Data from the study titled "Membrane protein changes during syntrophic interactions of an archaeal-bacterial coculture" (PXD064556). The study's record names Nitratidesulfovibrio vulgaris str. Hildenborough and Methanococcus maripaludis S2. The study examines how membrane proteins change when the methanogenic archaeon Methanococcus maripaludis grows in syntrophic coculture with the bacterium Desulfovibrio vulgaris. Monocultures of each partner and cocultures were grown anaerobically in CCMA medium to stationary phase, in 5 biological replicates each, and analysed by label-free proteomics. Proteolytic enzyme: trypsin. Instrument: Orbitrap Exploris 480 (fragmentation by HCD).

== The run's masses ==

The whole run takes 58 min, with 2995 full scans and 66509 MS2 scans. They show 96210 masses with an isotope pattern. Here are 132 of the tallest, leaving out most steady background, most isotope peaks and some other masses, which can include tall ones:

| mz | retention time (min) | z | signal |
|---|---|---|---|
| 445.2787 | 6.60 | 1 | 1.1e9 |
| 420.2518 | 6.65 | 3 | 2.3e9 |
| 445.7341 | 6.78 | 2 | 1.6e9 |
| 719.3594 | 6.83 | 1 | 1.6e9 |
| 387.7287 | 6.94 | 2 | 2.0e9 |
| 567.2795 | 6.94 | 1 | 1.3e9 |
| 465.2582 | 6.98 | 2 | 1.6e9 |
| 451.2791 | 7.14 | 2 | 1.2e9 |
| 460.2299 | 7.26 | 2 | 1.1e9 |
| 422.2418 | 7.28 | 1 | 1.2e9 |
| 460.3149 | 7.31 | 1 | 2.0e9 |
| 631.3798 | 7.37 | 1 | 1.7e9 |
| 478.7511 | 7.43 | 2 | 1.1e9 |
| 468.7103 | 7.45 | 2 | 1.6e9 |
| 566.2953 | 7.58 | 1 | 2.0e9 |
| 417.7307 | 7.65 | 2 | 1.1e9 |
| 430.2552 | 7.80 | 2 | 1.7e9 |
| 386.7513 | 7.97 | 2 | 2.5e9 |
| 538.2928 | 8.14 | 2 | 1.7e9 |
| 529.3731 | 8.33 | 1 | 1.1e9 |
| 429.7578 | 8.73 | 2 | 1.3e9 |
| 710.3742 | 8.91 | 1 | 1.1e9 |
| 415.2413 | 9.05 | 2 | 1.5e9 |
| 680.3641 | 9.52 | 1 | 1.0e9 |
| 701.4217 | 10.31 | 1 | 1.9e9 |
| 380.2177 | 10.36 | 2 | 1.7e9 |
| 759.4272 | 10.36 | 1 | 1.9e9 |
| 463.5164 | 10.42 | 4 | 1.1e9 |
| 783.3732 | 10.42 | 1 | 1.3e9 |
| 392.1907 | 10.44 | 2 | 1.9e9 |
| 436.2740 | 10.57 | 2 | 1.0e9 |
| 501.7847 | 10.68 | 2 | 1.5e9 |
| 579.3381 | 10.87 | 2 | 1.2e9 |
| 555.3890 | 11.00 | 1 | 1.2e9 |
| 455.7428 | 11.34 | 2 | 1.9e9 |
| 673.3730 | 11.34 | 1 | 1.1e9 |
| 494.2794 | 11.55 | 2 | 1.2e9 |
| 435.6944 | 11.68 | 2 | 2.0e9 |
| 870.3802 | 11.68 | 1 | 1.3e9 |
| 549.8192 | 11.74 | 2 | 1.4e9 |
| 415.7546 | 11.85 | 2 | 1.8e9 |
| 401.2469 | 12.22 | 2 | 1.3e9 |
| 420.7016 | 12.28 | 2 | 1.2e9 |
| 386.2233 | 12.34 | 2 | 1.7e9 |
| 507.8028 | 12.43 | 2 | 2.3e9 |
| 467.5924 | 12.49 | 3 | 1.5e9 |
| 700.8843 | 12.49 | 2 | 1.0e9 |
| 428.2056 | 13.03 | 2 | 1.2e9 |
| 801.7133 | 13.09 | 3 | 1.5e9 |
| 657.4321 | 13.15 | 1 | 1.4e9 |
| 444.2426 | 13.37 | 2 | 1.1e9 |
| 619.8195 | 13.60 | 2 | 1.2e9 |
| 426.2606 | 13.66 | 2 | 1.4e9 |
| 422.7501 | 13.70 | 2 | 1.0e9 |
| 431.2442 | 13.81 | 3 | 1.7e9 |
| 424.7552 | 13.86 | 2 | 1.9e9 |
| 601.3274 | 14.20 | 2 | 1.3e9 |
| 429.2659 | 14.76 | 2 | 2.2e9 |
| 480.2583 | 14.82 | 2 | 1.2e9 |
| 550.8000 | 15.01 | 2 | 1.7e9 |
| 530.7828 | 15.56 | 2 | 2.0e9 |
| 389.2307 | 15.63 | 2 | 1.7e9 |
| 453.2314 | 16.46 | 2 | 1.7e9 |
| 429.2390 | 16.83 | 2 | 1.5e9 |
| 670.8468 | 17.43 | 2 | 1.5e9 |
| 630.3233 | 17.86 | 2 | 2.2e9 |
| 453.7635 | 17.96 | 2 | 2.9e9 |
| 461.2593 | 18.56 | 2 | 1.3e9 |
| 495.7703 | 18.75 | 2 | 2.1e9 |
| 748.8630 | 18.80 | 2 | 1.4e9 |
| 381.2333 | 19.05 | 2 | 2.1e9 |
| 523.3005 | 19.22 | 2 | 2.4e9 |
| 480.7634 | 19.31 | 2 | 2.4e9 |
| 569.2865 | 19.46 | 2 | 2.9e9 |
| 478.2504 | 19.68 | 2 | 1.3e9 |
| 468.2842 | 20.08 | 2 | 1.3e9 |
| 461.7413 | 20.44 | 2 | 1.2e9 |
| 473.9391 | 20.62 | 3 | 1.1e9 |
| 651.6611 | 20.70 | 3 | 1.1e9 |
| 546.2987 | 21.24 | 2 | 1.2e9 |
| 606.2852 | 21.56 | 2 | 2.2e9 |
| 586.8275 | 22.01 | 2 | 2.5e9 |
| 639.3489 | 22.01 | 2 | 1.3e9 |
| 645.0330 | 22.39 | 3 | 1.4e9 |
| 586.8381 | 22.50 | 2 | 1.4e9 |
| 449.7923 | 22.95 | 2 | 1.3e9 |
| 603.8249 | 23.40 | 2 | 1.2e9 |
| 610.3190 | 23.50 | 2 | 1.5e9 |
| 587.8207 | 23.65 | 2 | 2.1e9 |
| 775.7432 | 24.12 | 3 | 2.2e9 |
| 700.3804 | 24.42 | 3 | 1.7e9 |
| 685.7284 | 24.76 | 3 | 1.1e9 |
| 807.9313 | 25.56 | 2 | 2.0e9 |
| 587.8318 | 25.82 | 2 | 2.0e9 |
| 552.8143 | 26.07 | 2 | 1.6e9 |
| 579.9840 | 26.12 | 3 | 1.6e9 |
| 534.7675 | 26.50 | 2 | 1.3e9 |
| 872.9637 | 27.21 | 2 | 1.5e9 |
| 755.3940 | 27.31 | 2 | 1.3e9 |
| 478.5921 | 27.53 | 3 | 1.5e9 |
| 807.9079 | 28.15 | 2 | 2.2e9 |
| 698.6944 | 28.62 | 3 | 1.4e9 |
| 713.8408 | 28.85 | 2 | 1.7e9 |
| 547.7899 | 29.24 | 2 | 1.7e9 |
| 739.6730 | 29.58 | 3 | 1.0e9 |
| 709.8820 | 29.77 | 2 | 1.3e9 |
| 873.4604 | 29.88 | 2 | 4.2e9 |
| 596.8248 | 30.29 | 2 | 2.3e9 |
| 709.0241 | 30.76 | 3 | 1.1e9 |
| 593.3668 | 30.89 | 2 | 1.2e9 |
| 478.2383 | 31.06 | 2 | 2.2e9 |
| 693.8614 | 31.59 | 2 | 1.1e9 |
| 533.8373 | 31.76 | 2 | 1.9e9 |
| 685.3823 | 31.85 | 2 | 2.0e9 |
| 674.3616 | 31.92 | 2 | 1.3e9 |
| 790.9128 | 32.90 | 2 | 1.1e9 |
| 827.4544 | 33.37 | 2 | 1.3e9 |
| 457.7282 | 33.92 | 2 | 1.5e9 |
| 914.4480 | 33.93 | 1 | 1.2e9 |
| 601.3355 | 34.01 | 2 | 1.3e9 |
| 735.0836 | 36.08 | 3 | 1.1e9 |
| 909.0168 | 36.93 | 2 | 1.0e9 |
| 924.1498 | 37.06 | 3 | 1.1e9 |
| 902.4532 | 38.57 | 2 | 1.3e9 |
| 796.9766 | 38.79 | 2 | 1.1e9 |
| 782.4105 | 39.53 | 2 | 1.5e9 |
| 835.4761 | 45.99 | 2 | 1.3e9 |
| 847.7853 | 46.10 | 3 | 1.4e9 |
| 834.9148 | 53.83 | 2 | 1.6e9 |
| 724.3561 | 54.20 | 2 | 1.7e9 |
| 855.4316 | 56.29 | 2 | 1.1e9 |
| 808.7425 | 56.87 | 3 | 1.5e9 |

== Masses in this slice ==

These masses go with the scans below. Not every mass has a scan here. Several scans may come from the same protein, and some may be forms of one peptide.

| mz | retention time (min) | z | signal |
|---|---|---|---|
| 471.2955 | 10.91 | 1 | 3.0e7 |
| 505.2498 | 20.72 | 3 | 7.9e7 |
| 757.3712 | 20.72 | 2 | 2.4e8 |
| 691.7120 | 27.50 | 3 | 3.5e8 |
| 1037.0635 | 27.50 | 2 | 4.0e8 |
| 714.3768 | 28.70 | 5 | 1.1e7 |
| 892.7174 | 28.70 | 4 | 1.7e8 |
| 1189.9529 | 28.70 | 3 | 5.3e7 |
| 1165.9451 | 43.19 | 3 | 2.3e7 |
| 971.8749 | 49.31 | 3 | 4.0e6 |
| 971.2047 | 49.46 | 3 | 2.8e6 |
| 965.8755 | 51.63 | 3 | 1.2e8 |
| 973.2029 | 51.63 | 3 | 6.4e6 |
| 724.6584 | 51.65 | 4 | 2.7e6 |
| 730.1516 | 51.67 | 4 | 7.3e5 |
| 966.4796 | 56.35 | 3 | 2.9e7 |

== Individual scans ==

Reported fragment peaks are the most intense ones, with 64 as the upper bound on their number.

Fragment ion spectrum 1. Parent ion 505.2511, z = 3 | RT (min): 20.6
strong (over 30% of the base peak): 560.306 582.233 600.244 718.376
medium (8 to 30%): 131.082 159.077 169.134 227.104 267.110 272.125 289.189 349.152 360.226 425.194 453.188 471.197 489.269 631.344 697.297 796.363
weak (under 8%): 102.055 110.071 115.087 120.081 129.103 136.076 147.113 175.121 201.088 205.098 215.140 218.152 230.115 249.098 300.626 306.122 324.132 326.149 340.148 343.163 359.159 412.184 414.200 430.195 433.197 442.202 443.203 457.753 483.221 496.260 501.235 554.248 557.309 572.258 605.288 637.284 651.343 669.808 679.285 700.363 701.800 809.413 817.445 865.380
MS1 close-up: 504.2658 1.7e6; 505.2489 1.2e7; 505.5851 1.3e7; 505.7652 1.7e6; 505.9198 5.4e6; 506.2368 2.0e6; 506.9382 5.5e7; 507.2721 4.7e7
Candidate: EHGFEPVSAAEAAAK
Probability correct: 0.99
Protein: Ketol-acid reductoisomerase (NADP(+)) (ilvC, Q72CA6, Nitratidesulfovibrio vulgaris)
Peak annotations: 102.055 a1 | 110.071 immonium H | 120.081 immonium F | 129.103 y1-H2O | 131.082 SA-CO internal | 147.113 y1 | 159.077 SA internal | 201.088 AE internal | 205.098 GF internal | 218.152 y2 | 227.104 EP internal | 230.115 SAA internal | 249.098 b2-H2O | 267.110 b2 | 272.125 AAE internal | 289.189 y3 | 300.626 b5^2 | 306.122 b3-H2O | 324.132 b3 | 340.148 b6-H2O^2 | 343.163 AAEA internal | 349.152 b6^2 | 359.159 SAAE internal | 360.226 y4 | 433.197 b8-H2O^2 | 442.202 b8^2 | 443.203 a4 | 453.188 b4-H2O | 457.753 y10^2 | 471.197 b4 | 489.269 y5 | 560.306 y6 | 582.233 b5-H2O | 600.244 b5 | 631.344 y7 | 679.285 b6-H2O | 697.297 b6 | 700.363 y8-H2O | 718.376 y8 | 796.363 b7 | 817.445 y9 | 865.380 b8-H2O

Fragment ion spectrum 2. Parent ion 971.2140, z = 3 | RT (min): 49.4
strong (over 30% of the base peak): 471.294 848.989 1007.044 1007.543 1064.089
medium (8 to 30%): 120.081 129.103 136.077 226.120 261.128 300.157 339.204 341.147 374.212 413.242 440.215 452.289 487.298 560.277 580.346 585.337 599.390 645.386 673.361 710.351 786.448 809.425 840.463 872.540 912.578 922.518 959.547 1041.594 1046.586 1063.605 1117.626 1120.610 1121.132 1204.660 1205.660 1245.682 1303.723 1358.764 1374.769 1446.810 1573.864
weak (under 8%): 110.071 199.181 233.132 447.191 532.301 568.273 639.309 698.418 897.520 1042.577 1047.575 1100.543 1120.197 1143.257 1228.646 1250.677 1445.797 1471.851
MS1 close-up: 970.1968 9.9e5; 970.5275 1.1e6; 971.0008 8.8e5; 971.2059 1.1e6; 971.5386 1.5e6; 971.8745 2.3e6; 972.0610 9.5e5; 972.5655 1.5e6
Candidate: ADLIM[Oxidation]ILLPDQVQAAVYEAEIKPNLK
Probability correct: 0.90
Protein: Ketol-acid reductoisomerase (NADP(+)) (ilvC, Q72CA6, Nitratidesulfovibrio vulgaris)
Peak annotations: 129.103 y1-H2O | 136.077 immonium Y | 300.157 b3 | 341.147 PDQ internal | 374.212 LIM[Oxidation] internal | 413.242 b4 | 440.215 PDQV internal | 471.294 y4 | 487.298 LIM[Oxidation]I internal | 560.277 b5 | 568.273 PDQVQ internal | 599.390 y5 | 639.309 PDQVQA internal | 673.361 b6 | 786.448 b7 | 1007.044 y18^2 | 1007.543 y18^2 13C | 1041.594 y9 | 1204.660 y10 | 1205.660 y10 13C | 1303.723 y11 | 1374.769 y12 | 1445.797 y13 | 1446.810 y13 13C | 1573.864 y14
Probably co-isolated: VFPGALLQASSGAVLQAVSK (2+, m/z 972.05): 585.337 b6 | 897.520 b9 | 1046.586 y11 | 1117.626 y12 | 1245.682 y13 | 1358.764 y14 | 1471.851 y15

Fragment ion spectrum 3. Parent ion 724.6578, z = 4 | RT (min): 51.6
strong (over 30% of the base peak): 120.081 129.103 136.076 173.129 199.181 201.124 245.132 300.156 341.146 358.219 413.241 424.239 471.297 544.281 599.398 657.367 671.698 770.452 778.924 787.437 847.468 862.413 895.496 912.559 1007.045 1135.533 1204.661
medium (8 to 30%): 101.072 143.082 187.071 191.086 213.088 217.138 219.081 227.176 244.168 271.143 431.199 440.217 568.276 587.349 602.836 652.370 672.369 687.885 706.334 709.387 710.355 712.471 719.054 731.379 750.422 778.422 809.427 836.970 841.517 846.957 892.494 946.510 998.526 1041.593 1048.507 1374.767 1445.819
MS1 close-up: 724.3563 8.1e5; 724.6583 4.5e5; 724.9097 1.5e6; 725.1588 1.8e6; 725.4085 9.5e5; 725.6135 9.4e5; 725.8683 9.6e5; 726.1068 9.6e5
Relative to scan 2, this peptide measures about 16.02 Da lighter. Recurring here: scan 2's b4, y4, y5, y9, y10, y12, y13 and y18^2.
Candidate: ADLIMILLPDQVQAAVYEAEIKPNLK
Probability correct: 0.99
Protein: Ketol-acid reductoisomerase (NADP(+)) (ilvC, Q72CA6, Nitratidesulfovibrio vulgaris)
Peak annotations: 101.072 immonium Q | 129.103 y1-H2O | 136.076 immonium Y | 143.082 AA internal | 187.071 b2 | 199.181 LI-CO internal | 213.088 PD internal | 217.138 IM-CO internal | 227.176 LI internal | 245.132 IM internal | 271.143 QAA internal | 300.156 b3 | 341.146 PDQ internal | 358.219 LIM internal | 413.241 b4 | 440.217 PDQV internal | 471.297 y4 | 544.281 b5 | 568.276 PDQVQ internal | 599.398 y5 | 602.836 y10^2 | 652.370 y11^2 | 657.367 b6 | 671.698 y18^3 | 687.885 y12^2 | 709.387 y19^3 | 712.471 y6 | 770.452 b7 | 778.422 y14-H2O^2 | 778.924 y14-NH3^2 | 787.437 y14^2 | 836.970 y15^2 | 841.517 y7 | 892.494 y16-NH3^2 | 912.559 y8 | 998.526 y18-NH3^2 | 1007.045 y18^2 | 1041.593 y9 | 1204.661 y10 | 1374.767 y12 | 1445.819 y13

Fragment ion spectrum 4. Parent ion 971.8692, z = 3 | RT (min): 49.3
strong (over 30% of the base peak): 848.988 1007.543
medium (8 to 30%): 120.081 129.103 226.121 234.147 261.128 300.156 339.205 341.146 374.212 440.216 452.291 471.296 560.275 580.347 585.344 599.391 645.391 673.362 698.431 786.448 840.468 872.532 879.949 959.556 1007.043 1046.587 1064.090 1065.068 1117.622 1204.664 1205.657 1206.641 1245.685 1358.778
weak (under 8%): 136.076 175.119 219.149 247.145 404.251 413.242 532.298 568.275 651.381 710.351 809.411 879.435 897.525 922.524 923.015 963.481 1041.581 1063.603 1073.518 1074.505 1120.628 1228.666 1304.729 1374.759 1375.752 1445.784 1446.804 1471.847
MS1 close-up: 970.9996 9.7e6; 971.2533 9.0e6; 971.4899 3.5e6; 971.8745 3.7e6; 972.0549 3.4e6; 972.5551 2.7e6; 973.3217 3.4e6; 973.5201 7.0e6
Candidate: ADLIM[Oxidation]ILLPDQ[Deamidated]VQAAVYEAEIKPNLK with an M+1 precursor
Probability correct: 0.45
Alternative assignments: ADLIM[Oxidation]ILLPDQVQ[Deamidated]AAVYEAEIKPNLK with an M+1 precursor [0.40]
Protein: Ketol-acid reductoisomerase (NADP(+)) (ilvC, Q72CA6, Nitratidesulfovibrio vulgaris)
Peak annotations (first sequence): 129.103 y1-H2O | 136.076 immonium Y | 300.156 b3 | 374.212 LIM[Oxidation] internal | 413.242 b4 | 471.296 y4 | 560.275 b5 | 599.391 y5 | 673.362 b6 | 786.448 b7 | 1007.543 y18^2 | 1041.581 y9 | 1064.090 y19^2 | 1120.628 y20^2 | 1204.664 y10 | 1205.657 y10 13C | 1374.759 y12 | 1375.752 y12 13C | 1445.784 y13

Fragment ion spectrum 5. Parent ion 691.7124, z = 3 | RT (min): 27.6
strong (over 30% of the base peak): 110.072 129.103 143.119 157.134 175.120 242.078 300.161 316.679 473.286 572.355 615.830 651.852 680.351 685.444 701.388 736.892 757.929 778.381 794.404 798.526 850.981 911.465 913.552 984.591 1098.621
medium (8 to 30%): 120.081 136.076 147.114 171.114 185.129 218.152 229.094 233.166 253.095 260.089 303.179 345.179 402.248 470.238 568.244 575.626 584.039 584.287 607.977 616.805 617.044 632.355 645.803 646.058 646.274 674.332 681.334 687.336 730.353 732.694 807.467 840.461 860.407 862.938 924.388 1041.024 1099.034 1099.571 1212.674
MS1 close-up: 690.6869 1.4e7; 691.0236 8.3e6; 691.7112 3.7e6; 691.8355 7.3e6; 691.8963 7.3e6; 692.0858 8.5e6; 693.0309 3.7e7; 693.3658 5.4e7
Candidate: DSGISVIVGQRPGGANYALAK
Probability correct: 0.90
Protein: Ketol-acid reductoisomerase (NADP(+)) (ilvC, Q72CA6, Nitratidesulfovibrio vulgaris)
Peak annotations: 129.103 y1-H2O | 136.076 immonium Y | 147.114 y1 | 218.152 y2 | 242.078 b3-H2O | 260.089 b3 | 651.852 y13^2 | 701.388 y14^2 | 757.929 y15^2 | 807.467 y16^2 | 850.981 y17^2 | 862.938 b18-H2O^2

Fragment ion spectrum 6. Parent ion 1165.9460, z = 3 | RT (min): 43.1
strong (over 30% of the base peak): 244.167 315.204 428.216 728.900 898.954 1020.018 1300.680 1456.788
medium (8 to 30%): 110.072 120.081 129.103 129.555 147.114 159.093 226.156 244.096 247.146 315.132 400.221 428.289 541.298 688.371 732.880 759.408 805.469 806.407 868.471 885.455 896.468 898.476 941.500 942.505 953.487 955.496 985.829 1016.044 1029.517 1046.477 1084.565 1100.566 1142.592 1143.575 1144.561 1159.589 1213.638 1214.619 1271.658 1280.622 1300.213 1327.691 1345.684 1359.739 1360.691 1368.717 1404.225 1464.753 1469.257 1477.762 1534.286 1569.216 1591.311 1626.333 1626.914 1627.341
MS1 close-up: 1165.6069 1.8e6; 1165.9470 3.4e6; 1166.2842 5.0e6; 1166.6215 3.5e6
Candidate: AGDALLFAHGFNIHFGQIEPPKDVDVFMIAPK with an M+1 precursor
Probability correct: 0.99
Protein: Ketol-acid reductoisomerase (NADP(+)) (ilvC, Q72CA6, Nitratidesulfovibrio vulgaris)
Peak annotations: 110.072 immonium H | 120.081 immonium F | 129.103 y1-H2O | 147.114 y1 | 226.156 y2-H2O | 244.096 b3 | 244.167 y2 | 247.146 VF internal | 315.132 b4 | 315.204 y3 | 400.221 a5 | 428.216 b5 | 428.289 y4 | 541.298 b6 | 688.371 b7 | 728.900 y13^2 | 732.880 b14^2 | 759.408 b8 | 805.469 y7 | 806.407 b15^2 | 868.471 a9 | 896.468 b9 | 898.954 b17^2 | 942.505 y17^2 | 953.487 b10 | 955.496 b18^2 | 1016.044 y18^2 | 1020.018 b19^2 | 1084.565 y19^2 | 1100.566 b11 | 1271.658 y22^2 | 1327.691 b13 | 1345.684 b25^2 | 1359.739 y12 | 1368.717 y24^2 | 1404.225 y25^2 | 1456.788 y13 | 1464.753 b14 | 1469.257 y26-NH3^2 | 1477.762 y26^2 | 1534.286 b28^2 | 1626.333 b30^2

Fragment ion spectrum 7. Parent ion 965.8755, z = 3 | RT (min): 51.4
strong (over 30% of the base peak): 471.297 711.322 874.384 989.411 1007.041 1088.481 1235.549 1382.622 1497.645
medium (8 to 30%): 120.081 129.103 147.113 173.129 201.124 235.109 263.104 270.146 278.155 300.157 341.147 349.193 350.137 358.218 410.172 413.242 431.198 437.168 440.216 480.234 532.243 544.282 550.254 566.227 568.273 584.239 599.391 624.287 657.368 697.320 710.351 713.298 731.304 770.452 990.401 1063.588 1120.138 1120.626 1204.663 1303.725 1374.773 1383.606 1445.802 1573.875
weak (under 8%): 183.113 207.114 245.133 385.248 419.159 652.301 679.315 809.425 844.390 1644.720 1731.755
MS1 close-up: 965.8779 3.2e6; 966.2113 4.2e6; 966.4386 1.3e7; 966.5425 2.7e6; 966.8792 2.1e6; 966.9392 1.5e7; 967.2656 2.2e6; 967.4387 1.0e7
Same neutral mass as scan 3, at another charge and at about the same time. Recurring here: that scan's b6, b7, y4, y5, y10, y12, y13 and y18^2.
Candidate: ADLIMILLPDQVQAAVYEAEIKPNLK
Probability correct: 0.99
Protein: Ketol-acid reductoisomerase (NADP(+)) (ilvC, Q72CA6, Nitratidesulfovibrio vulgaris)
Peak annotations: 129.103 y1-H2O | 147.113 y1 | 300.157 b3 | 341.147 PDQ internal | 358.218 LIM internal | 385.248 a4 | 413.242 b4 | 440.216 PDQV internal | 471.297 y4 | 544.282 b5 | 568.273 PDQVQ internal | 599.391 y5 | 657.368 b6 | 770.452 b7 | 1007.041 y18^2 | 1063.588 y19^2 | 1204.663 y10 | 1303.725 y11 | 1374.773 y12 | 1445.802 y13 | 1573.875 y14
Probably co-isolated: ISSFDFFVDYSGSMAMK (2+, m/z 966.44): 201.124 b2 | 278.155 y2 | 349.193 y3 | 480.234 y4 | 550.254 b5 | 624.287 y6 | 697.320 b6 | 711.322 y7 | 844.390 b7 | 874.384 y8 | 989.411 y9 | 1088.481 y10 | 1235.549 y11 | 1382.622 y12 | 1497.645 y13 | 1644.720 y14 | 1731.755 y15

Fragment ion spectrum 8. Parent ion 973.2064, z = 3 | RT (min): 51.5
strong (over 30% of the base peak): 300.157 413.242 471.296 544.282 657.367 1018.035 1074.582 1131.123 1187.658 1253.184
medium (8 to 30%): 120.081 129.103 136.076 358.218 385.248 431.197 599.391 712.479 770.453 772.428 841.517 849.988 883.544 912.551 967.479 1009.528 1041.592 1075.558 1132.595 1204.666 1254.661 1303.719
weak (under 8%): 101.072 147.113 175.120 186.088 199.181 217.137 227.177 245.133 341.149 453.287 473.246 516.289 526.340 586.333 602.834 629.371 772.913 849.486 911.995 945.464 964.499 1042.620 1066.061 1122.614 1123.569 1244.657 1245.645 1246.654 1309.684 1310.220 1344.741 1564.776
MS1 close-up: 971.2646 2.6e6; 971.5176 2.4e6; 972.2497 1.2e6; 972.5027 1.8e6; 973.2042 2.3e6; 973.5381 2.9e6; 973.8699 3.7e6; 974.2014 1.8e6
Against scan 7, this peptide measures about 21.99 Da heavier. Shared peaks include that scan's b5, b6, b7, y1, y4, y5, y10 and y11. Moved by the same mass, divided by the ion's charge: that scan's y18^2 to 1018.035, y19^2 to 1074.582.
Candidate: ADLIMILLPDQVQAAVYEAEIKPNLK with a sodium ion in place of a proton (+21.982 Da); the site is not settled
Probability correct: 0.90
Protein: Ketol-acid reductoisomerase (NADP(+)) (ilvC, Q72CA6, Nitratidesulfovibrio vulgaris)
Peak annotations: 101.072 immonium Q | 129.103 y1-H2O | 136.076 immonium Y | 147.113 y1 | 199.181 LI-CO internal | 217.137 IM-CO internal | 227.177 LI internal | 245.133 IM internal | 300.157 b3 | 358.218 LIM internal | 385.248 a4 | 413.242 b4 | 453.287 y4-H2O | 471.296 y4 | 473.246 DLIM internal | 516.289 a5 | 544.282 b5 | 599.391 y5 | 602.834 y10^2 | 629.371 a6 | 657.367 b6 | 712.479 y6 | 770.453 b7 | 841.517 y7 | 883.544 b8 | 912.551 y8 | 1009.528 y18-NH3^2 | 1018.035 y18^2 | 1041.592 y9 | 1066.061 y19-NH3^2 | 1074.582 y19^2 | 1122.614 y20-NH3^2 | 1131.123 y20^2 | 1187.658 y21^2 | 1204.666 y10 | 1244.657 y22-NH3^2 | 1245.645 b11 | 1246.654 b11 13C | 1253.184 y22^2 | 1303.719 y11 | 1344.741 b12

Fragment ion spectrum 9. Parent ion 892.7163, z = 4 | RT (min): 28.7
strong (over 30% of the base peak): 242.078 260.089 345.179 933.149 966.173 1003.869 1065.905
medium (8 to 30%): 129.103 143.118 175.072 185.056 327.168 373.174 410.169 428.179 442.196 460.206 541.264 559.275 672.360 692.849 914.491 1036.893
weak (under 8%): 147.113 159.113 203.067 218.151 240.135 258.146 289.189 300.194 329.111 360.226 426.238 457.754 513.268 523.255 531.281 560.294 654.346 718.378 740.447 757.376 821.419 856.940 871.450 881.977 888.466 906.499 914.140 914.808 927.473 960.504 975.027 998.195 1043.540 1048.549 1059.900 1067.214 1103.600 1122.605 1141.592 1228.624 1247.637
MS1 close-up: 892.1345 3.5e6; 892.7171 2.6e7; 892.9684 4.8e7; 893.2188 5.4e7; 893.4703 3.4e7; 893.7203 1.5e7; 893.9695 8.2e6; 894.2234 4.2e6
Compared with scan 5, this peptide measures about 1494.72 Da heavier. The peaks in common include scan 5's b3, y1 and y2.
Candidate: DSGISVIVGQRPGGANYALAKEHGFEPVSAAEAAAK
Probability correct: 0.99
Protein: Ketol-acid reductoisomerase (NADP(+)) (ilvC, Q72CA6, Nitratidesulfovibrio vulgaris)
Peak annotations: 129.103 y1-H2O | 147.113 y1 | 175.072 a2 | 185.056 b2-H2O | 203.067 b2 | 218.151 y2 | 240.135 KE-H2O internal | 242.078 b3-H2O | 258.146 KE internal | 260.089 b3 | 289.189 y3 | 300.194 ISV internal | 345.179 a4 | 360.226 y4 | 373.174 b4 | 426.238 PVSAA internal | 442.196 b5-H2O | 457.754 y10^2 | 460.206 b5 | 513.268 y11-H2O^2 | 531.281 a6 | 541.264 b6-H2O | 559.275 b6 | 654.346 b7-H2O | 672.360 b7 | 692.849 y14^2 | 718.378 y8 | 757.376 y15^2 | 821.419 y16^2 | 856.940 y17^2 | 871.450 y26^3 | 888.466 p-NH3^4 | 914.140 y27^3 | 914.491 y10 | 933.149 y28^3 | 966.173 y29^3 | 1003.869 y30^3 | 1036.893 y31^3 | 1043.540 y11 | 1065.905 y32^3 | 1103.600 y33^3 | 1122.605 y34^3 | 1228.624 y25^2 | 1247.637 y13

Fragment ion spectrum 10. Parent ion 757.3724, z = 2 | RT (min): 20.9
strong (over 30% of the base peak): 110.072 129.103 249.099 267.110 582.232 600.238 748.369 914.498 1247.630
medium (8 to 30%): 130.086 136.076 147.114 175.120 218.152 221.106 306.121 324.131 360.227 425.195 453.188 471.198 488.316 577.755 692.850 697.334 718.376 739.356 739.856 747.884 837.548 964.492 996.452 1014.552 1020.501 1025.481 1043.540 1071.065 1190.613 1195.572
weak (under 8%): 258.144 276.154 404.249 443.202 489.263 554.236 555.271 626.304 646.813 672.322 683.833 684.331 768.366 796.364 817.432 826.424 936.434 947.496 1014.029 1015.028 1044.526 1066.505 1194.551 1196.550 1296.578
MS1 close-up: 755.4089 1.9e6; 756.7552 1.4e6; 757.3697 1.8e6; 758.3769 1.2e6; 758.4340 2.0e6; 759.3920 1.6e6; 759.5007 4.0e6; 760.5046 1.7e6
Same neutral mass as scan 1, at another charge and at about the same time. Shared peaks include scan 1's b5, b7, y1, y2, y4, y5, y8 and y9.
Candidate: EHGFEPVSAAEAAAK
Probability correct: 0.99
Protein: Ketol-acid reductoisomerase (NADP(+)) (ilvC, Q72CA6, Nitratidesulfovibrio vulgaris)
Peak annotations: 110.072 immonium H | 129.103 y1-H2O | 130.086 y1-NH3 | 147.114 y1 | 218.152 y2 | 249.099 b2-H2O | 258.144 VSA internal | 267.110 b2 | 306.121 b3-H2O | 324.131 b3 | 360.227 y4 | 443.202 a4 | 453.188 b4-H2O | 471.198 b4 | 489.263 y5 | 577.755 b11^2 | 582.232 b5-H2O | 600.238 b5 | 683.833 y14-H2O^2 | 684.331 y14-NH3^2 | 692.850 y14^2 | 718.376 y8 | 748.369 p-H2O^2 | 768.366 a7 | 796.364 b7 | 817.432 y9 | 914.498 y10 | 936.434 b9-H2O | 1025.481 b10 | 1043.540 y11 | 1190.613 y12 | 1247.630 y13 | 1296.578 b13

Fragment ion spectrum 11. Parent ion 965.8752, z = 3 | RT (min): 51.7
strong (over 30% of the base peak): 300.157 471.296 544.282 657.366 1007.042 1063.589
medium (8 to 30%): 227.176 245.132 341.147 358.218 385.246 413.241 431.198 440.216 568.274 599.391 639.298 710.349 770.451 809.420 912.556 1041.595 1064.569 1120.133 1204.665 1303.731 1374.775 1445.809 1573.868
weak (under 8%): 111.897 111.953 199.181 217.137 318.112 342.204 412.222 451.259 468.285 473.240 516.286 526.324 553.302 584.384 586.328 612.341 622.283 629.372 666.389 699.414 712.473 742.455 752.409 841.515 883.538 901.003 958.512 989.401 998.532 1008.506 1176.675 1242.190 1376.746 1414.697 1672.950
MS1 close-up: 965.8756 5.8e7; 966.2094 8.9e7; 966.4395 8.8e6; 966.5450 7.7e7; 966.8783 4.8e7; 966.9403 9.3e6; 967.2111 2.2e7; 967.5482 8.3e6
The same precursor as scan 7 and at about the same time. Recurring here: that scan's y5, y10, y11, y12, y13, y14, y18^2 and y19^2.
Candidate: ADLIMILLPDQVQAAVYEAEIKPNLK
Probability correct: 0.99
Protein: Ketol-acid reductoisomerase (NADP(+)) (ilvC, Q72CA6, Nitratidesulfovibrio vulgaris)
Peak annotations: 199.181 LI-CO internal | 217.137 IM-CO internal | 227.176 LI internal | 245.132 IM internal | 300.157 b3 | 341.147 PDQ internal | 342.204 DLI internal | 358.218 LIM internal | 385.246 a4 | 413.241 b4 | 440.216 PDQV internal | 468.285 EIKP internal | 471.296 y4 | 516.286 a5 | 544.282 b5 | 568.274 PDQVQ internal | 599.391 y5 | 629.372 a6 | 657.366 b6 | 712.473 y6 | 742.455 a7 | 770.451 b7 | 841.515 y7 | 883.538 b8 | 901.003 y16^2 | 912.556 y8 | 958.512 y17^2 | 998.532 y18-NH3^2 | 1007.042 y18^2 | 1041.595 y9 | 1063.589 y19^2 | 1120.133 y20^2 | 1176.675 y21^2 | 1204.665 y10 | 1242.190 y22^2 | 1303.731 y11 | 1374.775 y12 | 1445.809 y13 | 1573.868 y14 | 1672.950 y15

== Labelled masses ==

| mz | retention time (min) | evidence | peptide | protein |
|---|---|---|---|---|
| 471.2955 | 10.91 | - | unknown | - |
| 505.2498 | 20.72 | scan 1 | EHGFEPVSAAEAAAK | ilvC |
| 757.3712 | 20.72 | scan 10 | EHGFEPVSAAEAAAK | ilvC |
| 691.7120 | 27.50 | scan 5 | DSGISVIVGQRPGGANYALAK | ilvC |
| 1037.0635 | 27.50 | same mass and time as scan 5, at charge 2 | DSGISVIVGQRPGGANYALAK | ilvC |
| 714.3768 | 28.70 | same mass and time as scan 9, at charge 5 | DSGISVIVGQRPGGANYALAKEHGFEPVSAAEAAAK | ilvC |
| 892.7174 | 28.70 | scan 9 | DSGISVIVGQRPGGANYALAKEHGFEPVSAAEAAAK | ilvC |
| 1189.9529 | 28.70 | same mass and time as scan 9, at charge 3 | DSGISVIVGQRPGGANYALAKEHGFEPVSAAEAAAK | ilvC |
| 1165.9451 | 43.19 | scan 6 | AGDALLFAHGFNIHFGQIEPPKDVDVFMIAPK with an M+1 precursor | ilvC |
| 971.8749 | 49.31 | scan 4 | ADLIM[Oxidation]ILLPDQ[Deamidated]VQAAVYEAEIKPNLK with an M+1 precursor (uncertain) | ilvC |
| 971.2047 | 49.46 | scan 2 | ADLIM[Oxidation]ILLPDQVQAAVYEAEIKPNLK | ilvC |
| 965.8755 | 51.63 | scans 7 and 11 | ADLIMILLPDQVQAAVYEAEIKPNLK | ilvC |
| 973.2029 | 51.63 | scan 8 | ADLIMILLPDQVQAAVYEAEIKPNLK with a sodium ion in place of a proton (+21.982 Da) (unlocalised) | ilvC |
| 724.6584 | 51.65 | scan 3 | ADLIMILLPDQVQAAVYEAEIKPNLK | ilvC |
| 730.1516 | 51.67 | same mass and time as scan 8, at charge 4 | ADLIMILLPDQVQAAVYEAEIKPNLK with a sodium ion in place of a proton (+21.982 Da) (unlocalised) | ilvC |
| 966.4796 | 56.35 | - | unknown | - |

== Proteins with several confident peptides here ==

- Scans 1, 2, 3, 4, 5, 6, 7, 8, 9, 10 and 11: 5 peptides of Ketol-acid reductoisomerase (NADP(+)) (ilvC, Q72CA6, Nitratidesulfovibrio vulgaris). These scans cover residues 37-130 of its 331 residues.